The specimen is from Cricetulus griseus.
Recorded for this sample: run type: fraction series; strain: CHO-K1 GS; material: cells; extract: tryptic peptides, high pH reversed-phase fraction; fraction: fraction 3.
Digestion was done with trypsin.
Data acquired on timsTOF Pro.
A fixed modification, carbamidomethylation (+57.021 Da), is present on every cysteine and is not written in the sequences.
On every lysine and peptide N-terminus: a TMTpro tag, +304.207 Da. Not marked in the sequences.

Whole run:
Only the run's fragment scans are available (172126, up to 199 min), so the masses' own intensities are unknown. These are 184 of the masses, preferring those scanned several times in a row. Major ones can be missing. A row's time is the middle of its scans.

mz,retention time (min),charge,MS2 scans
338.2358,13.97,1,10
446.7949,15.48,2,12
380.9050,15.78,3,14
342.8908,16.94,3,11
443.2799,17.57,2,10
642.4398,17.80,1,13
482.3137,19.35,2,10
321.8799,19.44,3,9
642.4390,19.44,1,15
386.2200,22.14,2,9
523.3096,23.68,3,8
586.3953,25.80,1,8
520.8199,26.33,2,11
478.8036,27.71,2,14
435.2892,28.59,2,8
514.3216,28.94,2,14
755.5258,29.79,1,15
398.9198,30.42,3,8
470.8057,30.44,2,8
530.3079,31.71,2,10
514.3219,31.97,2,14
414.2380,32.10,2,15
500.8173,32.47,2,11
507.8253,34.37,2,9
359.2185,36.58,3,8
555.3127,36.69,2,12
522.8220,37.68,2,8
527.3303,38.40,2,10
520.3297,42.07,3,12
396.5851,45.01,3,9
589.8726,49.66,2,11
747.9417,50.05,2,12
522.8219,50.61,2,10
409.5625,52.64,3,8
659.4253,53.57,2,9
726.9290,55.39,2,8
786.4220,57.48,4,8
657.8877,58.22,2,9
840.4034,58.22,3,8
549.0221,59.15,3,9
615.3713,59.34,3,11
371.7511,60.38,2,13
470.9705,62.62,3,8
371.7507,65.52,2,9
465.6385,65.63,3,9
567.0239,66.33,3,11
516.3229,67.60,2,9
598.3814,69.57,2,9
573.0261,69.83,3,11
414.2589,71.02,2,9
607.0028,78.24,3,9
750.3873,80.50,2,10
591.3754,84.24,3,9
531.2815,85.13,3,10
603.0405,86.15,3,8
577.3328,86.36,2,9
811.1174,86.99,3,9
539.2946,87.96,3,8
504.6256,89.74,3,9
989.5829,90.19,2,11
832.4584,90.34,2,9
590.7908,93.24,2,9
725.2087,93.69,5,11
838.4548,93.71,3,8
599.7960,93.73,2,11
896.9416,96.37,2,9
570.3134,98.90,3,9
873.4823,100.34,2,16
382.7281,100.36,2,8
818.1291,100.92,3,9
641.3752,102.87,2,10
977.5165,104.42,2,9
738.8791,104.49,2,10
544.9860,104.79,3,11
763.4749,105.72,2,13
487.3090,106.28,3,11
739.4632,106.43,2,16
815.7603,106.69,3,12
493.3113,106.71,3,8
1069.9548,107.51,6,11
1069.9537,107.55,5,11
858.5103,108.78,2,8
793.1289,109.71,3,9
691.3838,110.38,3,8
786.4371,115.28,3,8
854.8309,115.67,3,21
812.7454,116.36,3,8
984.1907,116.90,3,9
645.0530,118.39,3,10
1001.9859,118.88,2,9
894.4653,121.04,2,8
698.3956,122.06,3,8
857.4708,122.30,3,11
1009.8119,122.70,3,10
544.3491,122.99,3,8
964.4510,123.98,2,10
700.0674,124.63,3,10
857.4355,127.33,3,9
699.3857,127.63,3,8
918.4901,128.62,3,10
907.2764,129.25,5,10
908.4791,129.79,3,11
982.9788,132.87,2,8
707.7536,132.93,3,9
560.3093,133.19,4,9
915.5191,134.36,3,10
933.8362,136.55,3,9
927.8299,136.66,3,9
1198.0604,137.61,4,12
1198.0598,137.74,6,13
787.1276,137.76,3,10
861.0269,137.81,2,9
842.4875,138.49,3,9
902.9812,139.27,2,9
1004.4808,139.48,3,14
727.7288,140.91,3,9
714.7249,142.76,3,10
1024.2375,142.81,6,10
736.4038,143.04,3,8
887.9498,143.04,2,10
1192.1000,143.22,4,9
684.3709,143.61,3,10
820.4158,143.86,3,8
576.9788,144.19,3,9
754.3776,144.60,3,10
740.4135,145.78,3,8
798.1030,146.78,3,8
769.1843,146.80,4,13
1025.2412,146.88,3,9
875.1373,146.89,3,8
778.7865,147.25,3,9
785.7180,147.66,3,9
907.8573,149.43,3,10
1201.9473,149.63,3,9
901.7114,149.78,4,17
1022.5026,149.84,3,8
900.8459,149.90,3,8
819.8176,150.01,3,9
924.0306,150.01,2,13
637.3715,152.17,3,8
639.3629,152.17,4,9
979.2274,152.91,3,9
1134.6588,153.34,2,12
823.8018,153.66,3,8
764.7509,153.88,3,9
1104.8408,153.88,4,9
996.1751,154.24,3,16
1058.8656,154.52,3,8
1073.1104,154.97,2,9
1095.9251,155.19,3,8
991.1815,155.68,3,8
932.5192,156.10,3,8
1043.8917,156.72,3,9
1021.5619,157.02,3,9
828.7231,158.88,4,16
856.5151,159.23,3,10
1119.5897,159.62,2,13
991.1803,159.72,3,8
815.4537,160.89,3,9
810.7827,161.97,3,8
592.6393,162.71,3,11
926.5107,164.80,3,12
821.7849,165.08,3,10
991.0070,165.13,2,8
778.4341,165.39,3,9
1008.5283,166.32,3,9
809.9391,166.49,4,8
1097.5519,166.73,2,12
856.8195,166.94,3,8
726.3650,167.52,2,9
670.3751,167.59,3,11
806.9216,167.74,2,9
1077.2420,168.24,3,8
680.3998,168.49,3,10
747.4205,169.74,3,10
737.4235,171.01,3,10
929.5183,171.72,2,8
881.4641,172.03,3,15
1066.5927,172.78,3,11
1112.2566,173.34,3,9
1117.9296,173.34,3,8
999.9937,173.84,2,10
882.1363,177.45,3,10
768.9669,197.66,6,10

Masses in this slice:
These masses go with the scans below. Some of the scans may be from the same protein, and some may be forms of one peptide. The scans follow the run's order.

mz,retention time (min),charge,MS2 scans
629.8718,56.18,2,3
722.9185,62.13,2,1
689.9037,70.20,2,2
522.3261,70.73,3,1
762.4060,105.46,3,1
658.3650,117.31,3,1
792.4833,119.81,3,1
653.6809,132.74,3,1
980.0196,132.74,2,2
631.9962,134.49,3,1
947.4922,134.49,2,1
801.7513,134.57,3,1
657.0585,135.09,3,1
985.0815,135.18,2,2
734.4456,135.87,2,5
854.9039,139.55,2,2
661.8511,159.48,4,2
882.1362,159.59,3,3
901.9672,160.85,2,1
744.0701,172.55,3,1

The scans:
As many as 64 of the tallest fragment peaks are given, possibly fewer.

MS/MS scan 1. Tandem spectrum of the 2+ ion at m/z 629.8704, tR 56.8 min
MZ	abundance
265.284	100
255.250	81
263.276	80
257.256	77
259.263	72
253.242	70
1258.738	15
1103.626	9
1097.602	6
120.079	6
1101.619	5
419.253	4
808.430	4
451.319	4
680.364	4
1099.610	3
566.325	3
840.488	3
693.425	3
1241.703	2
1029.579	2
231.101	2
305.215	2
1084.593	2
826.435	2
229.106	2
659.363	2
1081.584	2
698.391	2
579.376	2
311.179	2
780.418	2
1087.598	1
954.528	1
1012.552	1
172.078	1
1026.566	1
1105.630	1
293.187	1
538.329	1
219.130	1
Interpretation: GGFGGQK, 90%
Annotated peaks:
120.079,imm F
305.215,tag ion
419.253,b2
451.319,y1
538.329,a3
566.325,b3
579.376,y2
680.364,b5
693.425,y4
808.430,b6
840.488,y5
1258.738,parent

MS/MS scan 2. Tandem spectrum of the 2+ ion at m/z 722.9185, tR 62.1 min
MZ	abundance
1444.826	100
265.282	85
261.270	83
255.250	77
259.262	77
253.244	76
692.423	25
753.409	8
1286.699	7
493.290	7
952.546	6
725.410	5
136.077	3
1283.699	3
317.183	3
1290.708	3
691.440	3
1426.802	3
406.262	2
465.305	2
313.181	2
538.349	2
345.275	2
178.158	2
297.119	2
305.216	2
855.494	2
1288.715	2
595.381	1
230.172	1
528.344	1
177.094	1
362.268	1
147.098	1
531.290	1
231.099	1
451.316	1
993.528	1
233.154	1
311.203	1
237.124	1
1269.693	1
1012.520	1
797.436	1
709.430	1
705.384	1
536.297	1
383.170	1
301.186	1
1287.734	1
Interpretation: TSPYPGSK, 90%
Annotated peaks:
136.077,imm Y
305.216,tag ion
406.262,b1
451.316,y1
465.305,a2
493.290,b2
538.349,y2
595.381,y3
692.423,y4
725.410,a4
753.409,b4
855.494,y5
952.546,y6
1444.826,parent

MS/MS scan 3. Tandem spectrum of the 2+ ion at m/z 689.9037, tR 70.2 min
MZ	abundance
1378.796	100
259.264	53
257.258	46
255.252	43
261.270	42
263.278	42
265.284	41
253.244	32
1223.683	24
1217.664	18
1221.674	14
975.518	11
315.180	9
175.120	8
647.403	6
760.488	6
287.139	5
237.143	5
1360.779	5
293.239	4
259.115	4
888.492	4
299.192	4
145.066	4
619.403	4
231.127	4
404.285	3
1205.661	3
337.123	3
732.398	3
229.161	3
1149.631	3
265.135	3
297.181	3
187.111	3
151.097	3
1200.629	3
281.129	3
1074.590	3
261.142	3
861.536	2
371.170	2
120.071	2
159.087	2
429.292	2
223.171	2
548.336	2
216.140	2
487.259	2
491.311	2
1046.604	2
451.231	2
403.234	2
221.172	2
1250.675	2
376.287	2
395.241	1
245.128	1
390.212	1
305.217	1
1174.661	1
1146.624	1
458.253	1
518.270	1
Interpretation: VSGVITQGASR, 90%
Annotated peaks:
175.120,y1
245.128,y2-NH3
305.217,tag ion
315.180,y3-H2O
376.287,a1
390.212,y4
404.285,b1
491.311,b2
518.270,y5
548.336,b3
647.403,b4
732.398,y7
760.488,b5
861.536,b6
888.492,y9
975.518,y10
1046.604,b8
1378.796,parent

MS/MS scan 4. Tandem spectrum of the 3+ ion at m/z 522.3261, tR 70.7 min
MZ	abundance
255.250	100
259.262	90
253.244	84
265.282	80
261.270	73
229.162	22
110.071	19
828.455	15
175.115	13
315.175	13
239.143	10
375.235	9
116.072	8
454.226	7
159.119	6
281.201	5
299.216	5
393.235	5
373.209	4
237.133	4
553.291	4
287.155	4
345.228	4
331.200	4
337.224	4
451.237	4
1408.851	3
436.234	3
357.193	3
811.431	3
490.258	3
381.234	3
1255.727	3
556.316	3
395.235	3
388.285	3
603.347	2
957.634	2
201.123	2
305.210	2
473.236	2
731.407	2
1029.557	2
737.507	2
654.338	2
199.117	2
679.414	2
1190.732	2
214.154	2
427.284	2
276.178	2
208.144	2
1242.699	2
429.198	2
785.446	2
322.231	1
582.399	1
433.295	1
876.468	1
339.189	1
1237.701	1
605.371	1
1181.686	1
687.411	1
Interpretation: KPQLDVTR, 90%
Annotated peaks:
375.235,y3
473.236,y4-NH3
490.258,y4
603.347,y5
687.411,b7-NH3++
731.407,y6
737.507,b1
811.431,y7-NH3
828.455,y7
1190.732,b5

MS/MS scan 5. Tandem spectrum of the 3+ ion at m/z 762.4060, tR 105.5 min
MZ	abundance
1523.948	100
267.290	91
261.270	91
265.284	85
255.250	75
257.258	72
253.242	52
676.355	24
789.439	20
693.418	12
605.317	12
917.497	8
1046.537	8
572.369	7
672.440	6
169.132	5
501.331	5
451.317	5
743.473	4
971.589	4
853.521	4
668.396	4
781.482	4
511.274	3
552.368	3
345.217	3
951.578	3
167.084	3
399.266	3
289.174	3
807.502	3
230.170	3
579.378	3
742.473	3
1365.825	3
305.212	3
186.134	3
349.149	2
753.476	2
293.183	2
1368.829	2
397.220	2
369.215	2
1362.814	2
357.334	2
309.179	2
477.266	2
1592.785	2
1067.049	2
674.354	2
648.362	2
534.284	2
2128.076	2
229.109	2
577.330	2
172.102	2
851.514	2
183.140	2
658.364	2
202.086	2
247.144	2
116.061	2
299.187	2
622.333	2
Interpretation: GDGAALQEMTSNINQK, 90%
Annotated peaks:
305.212,tag ion
451.317,y1
477.266,b2
534.284,b3
579.378,y2
605.317,b4
648.362,a5
676.355,b5
693.418,y3
789.439,b6
917.497,b7
1046.537,b8
1592.785,b13

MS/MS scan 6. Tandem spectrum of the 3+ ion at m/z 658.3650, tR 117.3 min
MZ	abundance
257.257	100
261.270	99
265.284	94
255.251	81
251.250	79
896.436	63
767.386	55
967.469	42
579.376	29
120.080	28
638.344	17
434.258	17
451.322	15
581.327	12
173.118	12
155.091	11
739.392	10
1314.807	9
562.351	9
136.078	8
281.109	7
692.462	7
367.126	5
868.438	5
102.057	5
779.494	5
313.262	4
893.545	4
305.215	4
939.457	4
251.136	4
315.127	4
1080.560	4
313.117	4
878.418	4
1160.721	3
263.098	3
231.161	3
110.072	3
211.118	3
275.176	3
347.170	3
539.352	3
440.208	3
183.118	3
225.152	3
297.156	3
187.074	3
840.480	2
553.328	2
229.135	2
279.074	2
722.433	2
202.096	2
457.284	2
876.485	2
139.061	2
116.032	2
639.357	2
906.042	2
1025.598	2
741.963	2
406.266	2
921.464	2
Interpretation: EFGEEALNSLQK, 99%
Annotated peaks:
120.080,imm F
305.215,tag ion
406.266,a1
434.258,b1
451.322,y1
553.328,a2
562.351,y2-NH3
579.376,y2
581.327,b2
638.344,b3
692.462,y3
739.392,a4
767.386,b4
779.494,y4
868.438,a5
878.418,b5-H2O
893.545,y5
896.436,b5
967.469,b6
1080.560,b7

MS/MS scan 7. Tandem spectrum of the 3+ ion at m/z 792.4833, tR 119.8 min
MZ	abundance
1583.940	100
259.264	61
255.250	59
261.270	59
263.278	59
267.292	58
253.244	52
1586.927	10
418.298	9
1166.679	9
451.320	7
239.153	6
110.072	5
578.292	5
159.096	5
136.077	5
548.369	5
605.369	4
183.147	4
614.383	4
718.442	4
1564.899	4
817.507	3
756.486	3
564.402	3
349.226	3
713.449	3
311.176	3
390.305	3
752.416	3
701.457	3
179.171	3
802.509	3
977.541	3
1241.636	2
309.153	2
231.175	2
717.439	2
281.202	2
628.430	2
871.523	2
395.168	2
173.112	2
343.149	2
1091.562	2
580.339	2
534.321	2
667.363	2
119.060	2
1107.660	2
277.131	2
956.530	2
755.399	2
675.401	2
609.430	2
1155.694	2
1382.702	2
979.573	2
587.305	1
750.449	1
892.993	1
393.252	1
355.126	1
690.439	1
Interpretation: unidentified

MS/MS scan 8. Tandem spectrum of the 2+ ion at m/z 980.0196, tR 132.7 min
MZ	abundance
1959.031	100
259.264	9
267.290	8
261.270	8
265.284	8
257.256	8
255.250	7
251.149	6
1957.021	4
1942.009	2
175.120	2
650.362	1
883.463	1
Interpretation: VNMFSPSLEAQYIR, 60%
Annotated peaks:
175.120,y1
650.362,y5
883.463,b5
1959.031,parent

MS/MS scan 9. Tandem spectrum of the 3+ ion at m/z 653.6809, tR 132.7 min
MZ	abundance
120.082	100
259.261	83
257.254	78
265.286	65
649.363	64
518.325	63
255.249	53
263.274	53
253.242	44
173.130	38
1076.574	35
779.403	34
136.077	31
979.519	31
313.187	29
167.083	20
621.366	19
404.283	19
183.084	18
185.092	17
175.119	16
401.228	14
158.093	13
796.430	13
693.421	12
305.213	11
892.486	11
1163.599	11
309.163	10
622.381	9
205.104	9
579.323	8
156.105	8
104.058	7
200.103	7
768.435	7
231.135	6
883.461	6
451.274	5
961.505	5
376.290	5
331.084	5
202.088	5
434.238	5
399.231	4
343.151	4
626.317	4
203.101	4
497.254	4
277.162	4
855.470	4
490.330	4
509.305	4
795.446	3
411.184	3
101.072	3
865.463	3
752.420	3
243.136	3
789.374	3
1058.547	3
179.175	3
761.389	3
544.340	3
Interpretation: VNMFSPSLEAQYIR, 99%
Annotated peaks:
101.072,imm Q
120.082,imm F
136.077,imm Y
158.093,y1-NH3
167.083,internal SP-H2O
175.119,y1
185.092,internal SP
200.103,internal AQ
305.213,tag ion
376.290,a1
404.283,b1
434.238,y3-NH3
490.330,a2
518.325,b2
579.323,y4
621.366,a3
626.317,internal PSLEAQ
649.363,b3
761.389,y6-H2O
768.435,a4
779.403,y6
796.430,b4
855.470,a5
865.463,b5-H2O
883.461,b5
892.486,y7
961.505,y8-H2O
979.519,y8
1058.547,y9-H2O
1076.574,y9
1163.599,y10

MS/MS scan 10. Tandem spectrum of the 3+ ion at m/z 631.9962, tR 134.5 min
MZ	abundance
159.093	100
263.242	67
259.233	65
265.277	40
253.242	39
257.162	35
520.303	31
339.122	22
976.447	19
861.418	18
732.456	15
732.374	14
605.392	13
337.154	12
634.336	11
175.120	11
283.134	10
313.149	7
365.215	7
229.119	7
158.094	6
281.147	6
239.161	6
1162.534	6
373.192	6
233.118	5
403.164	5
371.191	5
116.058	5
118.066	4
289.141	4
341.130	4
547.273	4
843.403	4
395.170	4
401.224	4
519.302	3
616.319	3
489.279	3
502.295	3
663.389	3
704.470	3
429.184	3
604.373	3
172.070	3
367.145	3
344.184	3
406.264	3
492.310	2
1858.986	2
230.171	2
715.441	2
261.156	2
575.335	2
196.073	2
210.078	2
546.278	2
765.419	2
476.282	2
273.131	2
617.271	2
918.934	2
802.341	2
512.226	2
Interpretation: TNLVWDEVSGQWR, 99%
Annotated peaks:
158.094,y1-NH3
159.093,imm W
175.120,y1
406.264,b1
492.310,a2
502.295,b2-H2O
520.303,b2
546.278,y4
605.392,a3
715.441,b4-NH3
732.374,y6
732.456,b4
843.403,y7-H2O
861.418,y7
976.447,y8
1162.534,y9

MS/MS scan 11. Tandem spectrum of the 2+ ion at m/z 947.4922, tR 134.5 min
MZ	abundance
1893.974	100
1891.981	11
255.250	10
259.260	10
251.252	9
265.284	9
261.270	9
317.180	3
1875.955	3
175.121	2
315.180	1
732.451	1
Interpretation: TNLVWDEVSGQWR, 60%
Annotated peaks:
175.121,y1
732.451,b4
1893.974,parent

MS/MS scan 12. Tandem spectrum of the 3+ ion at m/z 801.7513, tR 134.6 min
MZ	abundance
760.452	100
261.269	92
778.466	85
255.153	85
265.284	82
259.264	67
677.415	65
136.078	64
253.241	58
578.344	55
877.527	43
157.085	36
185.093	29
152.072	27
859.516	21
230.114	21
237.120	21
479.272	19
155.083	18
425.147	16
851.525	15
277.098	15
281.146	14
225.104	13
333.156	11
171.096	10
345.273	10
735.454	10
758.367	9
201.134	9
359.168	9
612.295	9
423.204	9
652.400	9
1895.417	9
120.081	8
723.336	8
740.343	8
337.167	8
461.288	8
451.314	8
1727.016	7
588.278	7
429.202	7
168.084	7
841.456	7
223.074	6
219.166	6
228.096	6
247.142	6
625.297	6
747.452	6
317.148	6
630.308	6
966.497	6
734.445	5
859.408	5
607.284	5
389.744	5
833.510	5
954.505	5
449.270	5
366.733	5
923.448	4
Interpretation: no reliable match

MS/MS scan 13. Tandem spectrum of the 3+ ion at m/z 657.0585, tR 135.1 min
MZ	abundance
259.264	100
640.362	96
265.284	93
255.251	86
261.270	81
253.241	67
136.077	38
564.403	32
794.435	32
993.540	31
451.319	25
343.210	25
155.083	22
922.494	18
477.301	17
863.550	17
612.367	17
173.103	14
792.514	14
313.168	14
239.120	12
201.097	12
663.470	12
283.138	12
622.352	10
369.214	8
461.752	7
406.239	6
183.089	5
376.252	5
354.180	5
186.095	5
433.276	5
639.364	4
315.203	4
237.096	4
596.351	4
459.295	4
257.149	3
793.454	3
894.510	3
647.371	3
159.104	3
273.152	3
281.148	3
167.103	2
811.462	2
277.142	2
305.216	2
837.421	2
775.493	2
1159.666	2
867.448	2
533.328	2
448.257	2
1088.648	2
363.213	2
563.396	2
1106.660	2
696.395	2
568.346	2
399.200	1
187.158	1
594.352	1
Interpretation: ATYPGQAIAEVLK, 99%
Annotated peaks:
136.077,imm Y
283.138,internal PGQ
305.216,tag ion
376.252,b1
451.319,y1
477.301,b2
564.403,y2
612.367,a3
622.352,b3-H2O
640.362,b3
663.470,y3
775.493,y4-NH3
792.514,y4
794.435,b5
863.550,y5
922.494,b6
993.540,b7

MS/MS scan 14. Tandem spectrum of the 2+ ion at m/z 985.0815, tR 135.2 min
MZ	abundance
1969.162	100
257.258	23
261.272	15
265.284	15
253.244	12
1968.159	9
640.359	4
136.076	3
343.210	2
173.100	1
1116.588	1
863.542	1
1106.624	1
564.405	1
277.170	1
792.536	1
The same neutral mass as scan 13, in a different charge state and at about the same time. Recurring here: that scan's b3, y2 and y5.
Interpretation: ATYPGQAIAEVLK, 90%
Annotated peaks:
136.076,imm Y
564.405,y2
640.359,b3
863.542,y5
1106.624,b8
1969.162,parent

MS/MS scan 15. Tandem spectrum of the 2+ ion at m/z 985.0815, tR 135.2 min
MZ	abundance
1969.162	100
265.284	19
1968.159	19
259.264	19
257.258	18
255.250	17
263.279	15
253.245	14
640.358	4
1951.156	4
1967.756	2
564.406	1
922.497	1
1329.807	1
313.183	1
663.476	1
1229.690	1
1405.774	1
Same neutral mass as scan 13, at another charge and at about the same time. The peaks in common include that scan's b3, b6, y2 and y3.
Interpretation: ATYPGQAIAEVLK, 90%
Annotated peaks:
564.406,y2
640.358,b3
663.476,y3
922.497,b6
1329.807,y10
1405.774,b11
1969.162,parent

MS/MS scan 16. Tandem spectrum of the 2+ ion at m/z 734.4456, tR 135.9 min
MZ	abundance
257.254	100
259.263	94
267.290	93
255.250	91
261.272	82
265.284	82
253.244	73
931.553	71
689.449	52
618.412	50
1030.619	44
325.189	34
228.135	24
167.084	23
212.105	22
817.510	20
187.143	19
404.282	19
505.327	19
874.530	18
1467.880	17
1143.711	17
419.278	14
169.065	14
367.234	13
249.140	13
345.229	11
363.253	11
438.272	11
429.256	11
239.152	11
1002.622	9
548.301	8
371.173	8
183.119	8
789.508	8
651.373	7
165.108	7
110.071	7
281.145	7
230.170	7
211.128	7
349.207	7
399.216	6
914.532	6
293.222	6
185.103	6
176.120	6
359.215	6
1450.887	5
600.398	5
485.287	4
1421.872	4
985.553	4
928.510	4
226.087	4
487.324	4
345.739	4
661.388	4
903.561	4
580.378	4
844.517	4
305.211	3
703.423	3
Interpretation: unknown

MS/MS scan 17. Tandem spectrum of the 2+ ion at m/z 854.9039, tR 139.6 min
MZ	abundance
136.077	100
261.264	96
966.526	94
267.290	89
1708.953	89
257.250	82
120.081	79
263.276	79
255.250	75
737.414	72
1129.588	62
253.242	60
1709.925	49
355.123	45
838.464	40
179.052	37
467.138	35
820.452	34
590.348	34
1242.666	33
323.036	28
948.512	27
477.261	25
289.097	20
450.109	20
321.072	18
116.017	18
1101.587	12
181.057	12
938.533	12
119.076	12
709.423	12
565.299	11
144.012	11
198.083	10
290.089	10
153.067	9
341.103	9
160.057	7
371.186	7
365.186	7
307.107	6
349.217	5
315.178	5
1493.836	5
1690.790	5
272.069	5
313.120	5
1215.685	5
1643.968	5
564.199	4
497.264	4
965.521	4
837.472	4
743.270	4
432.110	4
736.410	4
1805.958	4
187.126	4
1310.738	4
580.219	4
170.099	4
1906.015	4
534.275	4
Interpretation: GDIFTQYICQC, 99%
Annotated peaks:
120.081,imm F
136.077,imm Y
179.052,y1
289.097,y2-H2O
307.107,y2
450.109,y3-NH3
467.138,y3
477.261,b2
580.219,y4
590.348,b3
709.423,a4
737.414,b4
820.452,b5-H2O
838.464,b5
938.533,a6
948.512,b6-H2O
966.526,b6
1101.587,a7
1129.588,b7
1242.666,b8

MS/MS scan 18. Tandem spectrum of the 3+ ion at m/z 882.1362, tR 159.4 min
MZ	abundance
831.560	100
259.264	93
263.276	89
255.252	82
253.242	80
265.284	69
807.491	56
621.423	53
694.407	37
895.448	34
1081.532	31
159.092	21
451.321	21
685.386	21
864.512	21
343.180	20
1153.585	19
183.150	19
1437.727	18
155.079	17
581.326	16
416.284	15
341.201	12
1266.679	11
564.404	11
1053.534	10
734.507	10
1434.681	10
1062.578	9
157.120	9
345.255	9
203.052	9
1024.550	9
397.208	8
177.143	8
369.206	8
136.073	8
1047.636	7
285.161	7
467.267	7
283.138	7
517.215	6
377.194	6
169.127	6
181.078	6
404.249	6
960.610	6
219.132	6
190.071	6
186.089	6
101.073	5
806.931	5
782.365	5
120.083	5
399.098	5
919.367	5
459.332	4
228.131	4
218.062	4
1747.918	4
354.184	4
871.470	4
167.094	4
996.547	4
Interpretation: FELLGCELNGCSEPLGLK, 99%
Annotated peaks:
120.083,imm F
397.208,internal EPLG
416.284,y5++
451.321,y1
564.404,y2
581.326,b2
621.423,y3
694.407,b3
734.507,y4
807.491,b4
831.560,y5
864.512,b5
960.610,y6
996.547,a6
1024.550,b6
1047.636,y7
1153.585,b7
1266.679,b8
1437.727,b10

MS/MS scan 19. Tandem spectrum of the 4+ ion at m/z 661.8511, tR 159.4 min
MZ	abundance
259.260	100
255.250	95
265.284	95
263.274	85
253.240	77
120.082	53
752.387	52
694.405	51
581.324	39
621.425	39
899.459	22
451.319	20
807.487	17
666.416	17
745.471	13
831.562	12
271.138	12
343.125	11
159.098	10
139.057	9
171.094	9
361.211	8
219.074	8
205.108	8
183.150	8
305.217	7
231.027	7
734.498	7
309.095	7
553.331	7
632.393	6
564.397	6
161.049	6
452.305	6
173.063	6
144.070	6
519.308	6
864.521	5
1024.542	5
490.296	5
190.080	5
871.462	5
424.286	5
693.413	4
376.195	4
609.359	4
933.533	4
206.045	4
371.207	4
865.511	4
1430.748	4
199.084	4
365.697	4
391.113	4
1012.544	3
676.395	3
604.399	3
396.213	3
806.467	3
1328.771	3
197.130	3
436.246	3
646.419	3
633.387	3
Same neutral mass as scan 18, at another charge and at about the same time. The peaks in common include scan 18's b4, b5, b6, y1, y2, y3, y4 and y5.
Interpretation: FELLGCELNGCSEPLGLK, 99%
Annotated peaks:
120.082,imm F
424.286,a1
451.319,y1
553.331,a2
564.397,y2
581.324,b2
604.399,y3-NH3
621.425,y3
666.416,a3
676.395,b3-H2O
694.405,b3
734.498,y4
807.487,b4
831.562,y5
864.521,b5
1024.542,b6

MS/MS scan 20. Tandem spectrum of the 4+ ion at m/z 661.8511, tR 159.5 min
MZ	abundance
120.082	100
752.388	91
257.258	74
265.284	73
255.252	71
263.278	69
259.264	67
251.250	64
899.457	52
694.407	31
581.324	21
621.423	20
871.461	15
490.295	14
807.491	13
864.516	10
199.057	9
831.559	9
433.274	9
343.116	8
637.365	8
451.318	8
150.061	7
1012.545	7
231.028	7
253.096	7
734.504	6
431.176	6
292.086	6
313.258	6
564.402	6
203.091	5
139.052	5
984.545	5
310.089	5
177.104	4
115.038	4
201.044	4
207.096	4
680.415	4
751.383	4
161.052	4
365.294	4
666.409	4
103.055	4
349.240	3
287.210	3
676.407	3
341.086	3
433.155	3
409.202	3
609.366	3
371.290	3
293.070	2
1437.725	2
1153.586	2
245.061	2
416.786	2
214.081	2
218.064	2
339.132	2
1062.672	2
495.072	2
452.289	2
Same precursor as scan 19 and at about the same time. The peaks in common include that scan's b3, b4, b5, y1, y2, y3, y4 and y5.
Interpretation: FELLGCELNGCSEPLGLK, 99%
Annotated peaks:
120.082,imm F
451.318,y1
564.402,y2
581.324,b2
621.423,y3
666.409,a3
694.407,b3
734.504,y4
807.491,b4
831.559,y5
864.516,b5
1153.586,b7
1437.725,b10

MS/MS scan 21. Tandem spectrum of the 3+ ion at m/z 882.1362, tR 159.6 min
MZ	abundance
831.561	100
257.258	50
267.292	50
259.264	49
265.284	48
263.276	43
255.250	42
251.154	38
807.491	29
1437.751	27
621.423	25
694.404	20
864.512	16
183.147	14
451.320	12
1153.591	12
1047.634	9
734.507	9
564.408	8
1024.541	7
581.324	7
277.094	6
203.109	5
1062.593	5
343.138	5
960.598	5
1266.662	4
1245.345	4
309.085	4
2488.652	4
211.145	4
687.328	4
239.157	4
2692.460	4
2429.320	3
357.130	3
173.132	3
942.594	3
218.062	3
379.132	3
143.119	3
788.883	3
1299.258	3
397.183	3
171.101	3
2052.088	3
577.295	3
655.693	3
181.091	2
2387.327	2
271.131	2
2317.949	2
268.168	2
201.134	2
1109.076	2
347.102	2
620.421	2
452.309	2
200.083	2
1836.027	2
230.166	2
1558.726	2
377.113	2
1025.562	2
Same precursor as scan 18 and at about the same time. Shared peaks include that scan's b8, y1, y2, y3, y4, y5, y6 and y7.
Interpretation: FELLGCELNGCSEPLGLK, 99%
Annotated peaks:
347.102,internal GCE
377.113,internal CSE
451.320,y1
564.408,y2
581.324,b2
621.423,y3
694.404,b3
734.507,y4
807.491,b4
831.561,y5
864.512,b5
942.594,y6-H2O
960.598,y6
1024.541,b6
1047.634,y7
1153.591,b7
1266.662,b8

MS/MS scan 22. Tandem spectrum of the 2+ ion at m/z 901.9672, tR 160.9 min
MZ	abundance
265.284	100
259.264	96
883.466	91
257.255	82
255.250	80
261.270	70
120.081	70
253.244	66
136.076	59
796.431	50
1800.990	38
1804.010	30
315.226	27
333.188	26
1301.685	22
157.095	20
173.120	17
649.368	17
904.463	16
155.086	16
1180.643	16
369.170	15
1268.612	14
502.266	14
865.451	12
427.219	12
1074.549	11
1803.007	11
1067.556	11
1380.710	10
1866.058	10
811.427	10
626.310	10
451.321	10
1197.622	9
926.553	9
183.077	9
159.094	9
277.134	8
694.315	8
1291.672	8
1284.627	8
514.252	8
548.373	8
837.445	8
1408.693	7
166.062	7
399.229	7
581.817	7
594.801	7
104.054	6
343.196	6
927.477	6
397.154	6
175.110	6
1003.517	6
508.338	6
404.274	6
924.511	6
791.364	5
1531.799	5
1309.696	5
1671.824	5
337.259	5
Compared with scan 9, this peptide measures about 156.10 Da lighter. Shared peaks include that scan's b3, b4 and b5.
Interpretation: VNMFSPSLEAQYI, 99%
Annotated peaks:
104.054,imm M
120.081,imm F
136.076,imm Y
427.219,internal PSLE
649.368,b3
796.431,b4
865.451,b5-H2O
883.466,b5
1067.556,b7
1180.643,b8
1268.612,y11-NH3
1291.672,b9-H2O
1309.696,b9
1380.710,b10
1671.824,b12

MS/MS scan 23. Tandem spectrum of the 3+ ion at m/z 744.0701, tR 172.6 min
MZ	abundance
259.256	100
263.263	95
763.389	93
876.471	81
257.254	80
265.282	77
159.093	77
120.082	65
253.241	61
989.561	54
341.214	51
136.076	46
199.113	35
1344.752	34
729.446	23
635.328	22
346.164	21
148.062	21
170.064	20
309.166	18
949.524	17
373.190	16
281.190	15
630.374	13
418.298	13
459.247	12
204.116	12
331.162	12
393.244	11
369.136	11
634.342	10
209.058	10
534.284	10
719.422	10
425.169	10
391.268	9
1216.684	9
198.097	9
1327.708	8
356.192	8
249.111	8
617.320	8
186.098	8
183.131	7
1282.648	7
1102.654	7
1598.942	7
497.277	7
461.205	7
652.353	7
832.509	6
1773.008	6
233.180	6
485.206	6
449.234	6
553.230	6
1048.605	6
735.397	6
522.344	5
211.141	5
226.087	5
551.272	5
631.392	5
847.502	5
Interpretation: DNTQLLINQLWQLPTE, 99%
Annotated peaks:
148.062,y1
159.093,imm W
249.111,y2
346.164,y3
356.192,internal INQ
459.247,y4
534.284,b2
617.320,b3-H2O
635.328,b3
735.397,a4
763.389,b4
876.471,b5
989.561,b6
1102.654,b7
1216.684,b8
1327.708,b9-NH3
1344.752,b9

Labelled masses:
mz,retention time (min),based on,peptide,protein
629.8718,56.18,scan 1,GGFGGQK,Rrs1
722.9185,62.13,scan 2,TSPYPGSK,Nudt9
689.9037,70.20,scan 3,VSGVITQGASR,Mfge8
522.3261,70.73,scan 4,KPQLDVTR,Rrs1
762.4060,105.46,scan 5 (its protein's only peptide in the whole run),GDGAALQEMTSNINQK,Tsr2 (rests on one peptide)
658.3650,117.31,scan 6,EFGEEALNSLQK,Nudt9
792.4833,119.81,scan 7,unlabelled,-
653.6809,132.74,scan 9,VNMFSPSLEAQYIR,Mfge8
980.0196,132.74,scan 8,VNMFSPSLEAQYIR (uncertain),"Mfge8, if the peptide is right"
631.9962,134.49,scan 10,TNLVWDEVSGQWR,Rrs1
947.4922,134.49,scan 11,TNLVWDEVSGQWR (uncertain),"Rrs1, if the peptide is right"
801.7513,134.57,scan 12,unlabelled,-
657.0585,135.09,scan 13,ATYPGQAIAEVLK,Mfge8
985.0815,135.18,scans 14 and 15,ATYPGQAIAEVLK,Mfge8
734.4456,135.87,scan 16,unlabelled,-
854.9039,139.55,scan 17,GDIFTQYICQC,Mfge8
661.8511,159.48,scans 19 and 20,FELLGCELNGCSEPLGLK,Mfge8
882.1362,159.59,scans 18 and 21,FELLGCELNGCSEPLGLK,Mfge8
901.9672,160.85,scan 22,VNMFSPSLEAQYI,Mfge8
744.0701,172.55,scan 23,DNTQLLINQLWQLPTE,Rrs1

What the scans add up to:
- Scans 1, 4, 10 and 23: 4 peptides of Ribosome biogenesis regulatory protein (Rrs1, A0A8C2LF67). These scans cover residues 67-82, 129-141, 279-286 and 336-342 of its 365 residues. Scan 11 may belong here too.
- Scans 2 and 6: 2 peptides of ADP-ribose pyrophosphatase, mitochondrial (Nudt9, G3IGY6). These scans cover residues 67-74 and 230-241 of its 350 residues.
- Scans 3, 9, 13, 14, 15, 17, 18, 19, 20, 21 and 22: 6 peptides of Lactadherin isoform X5 (Mfge8, A0A9J7JJT4). These scans cover residues 88-98, 116-128, 242-252, 298-311 and 325-342 of its 490 residues. Scan 8 may belong here too.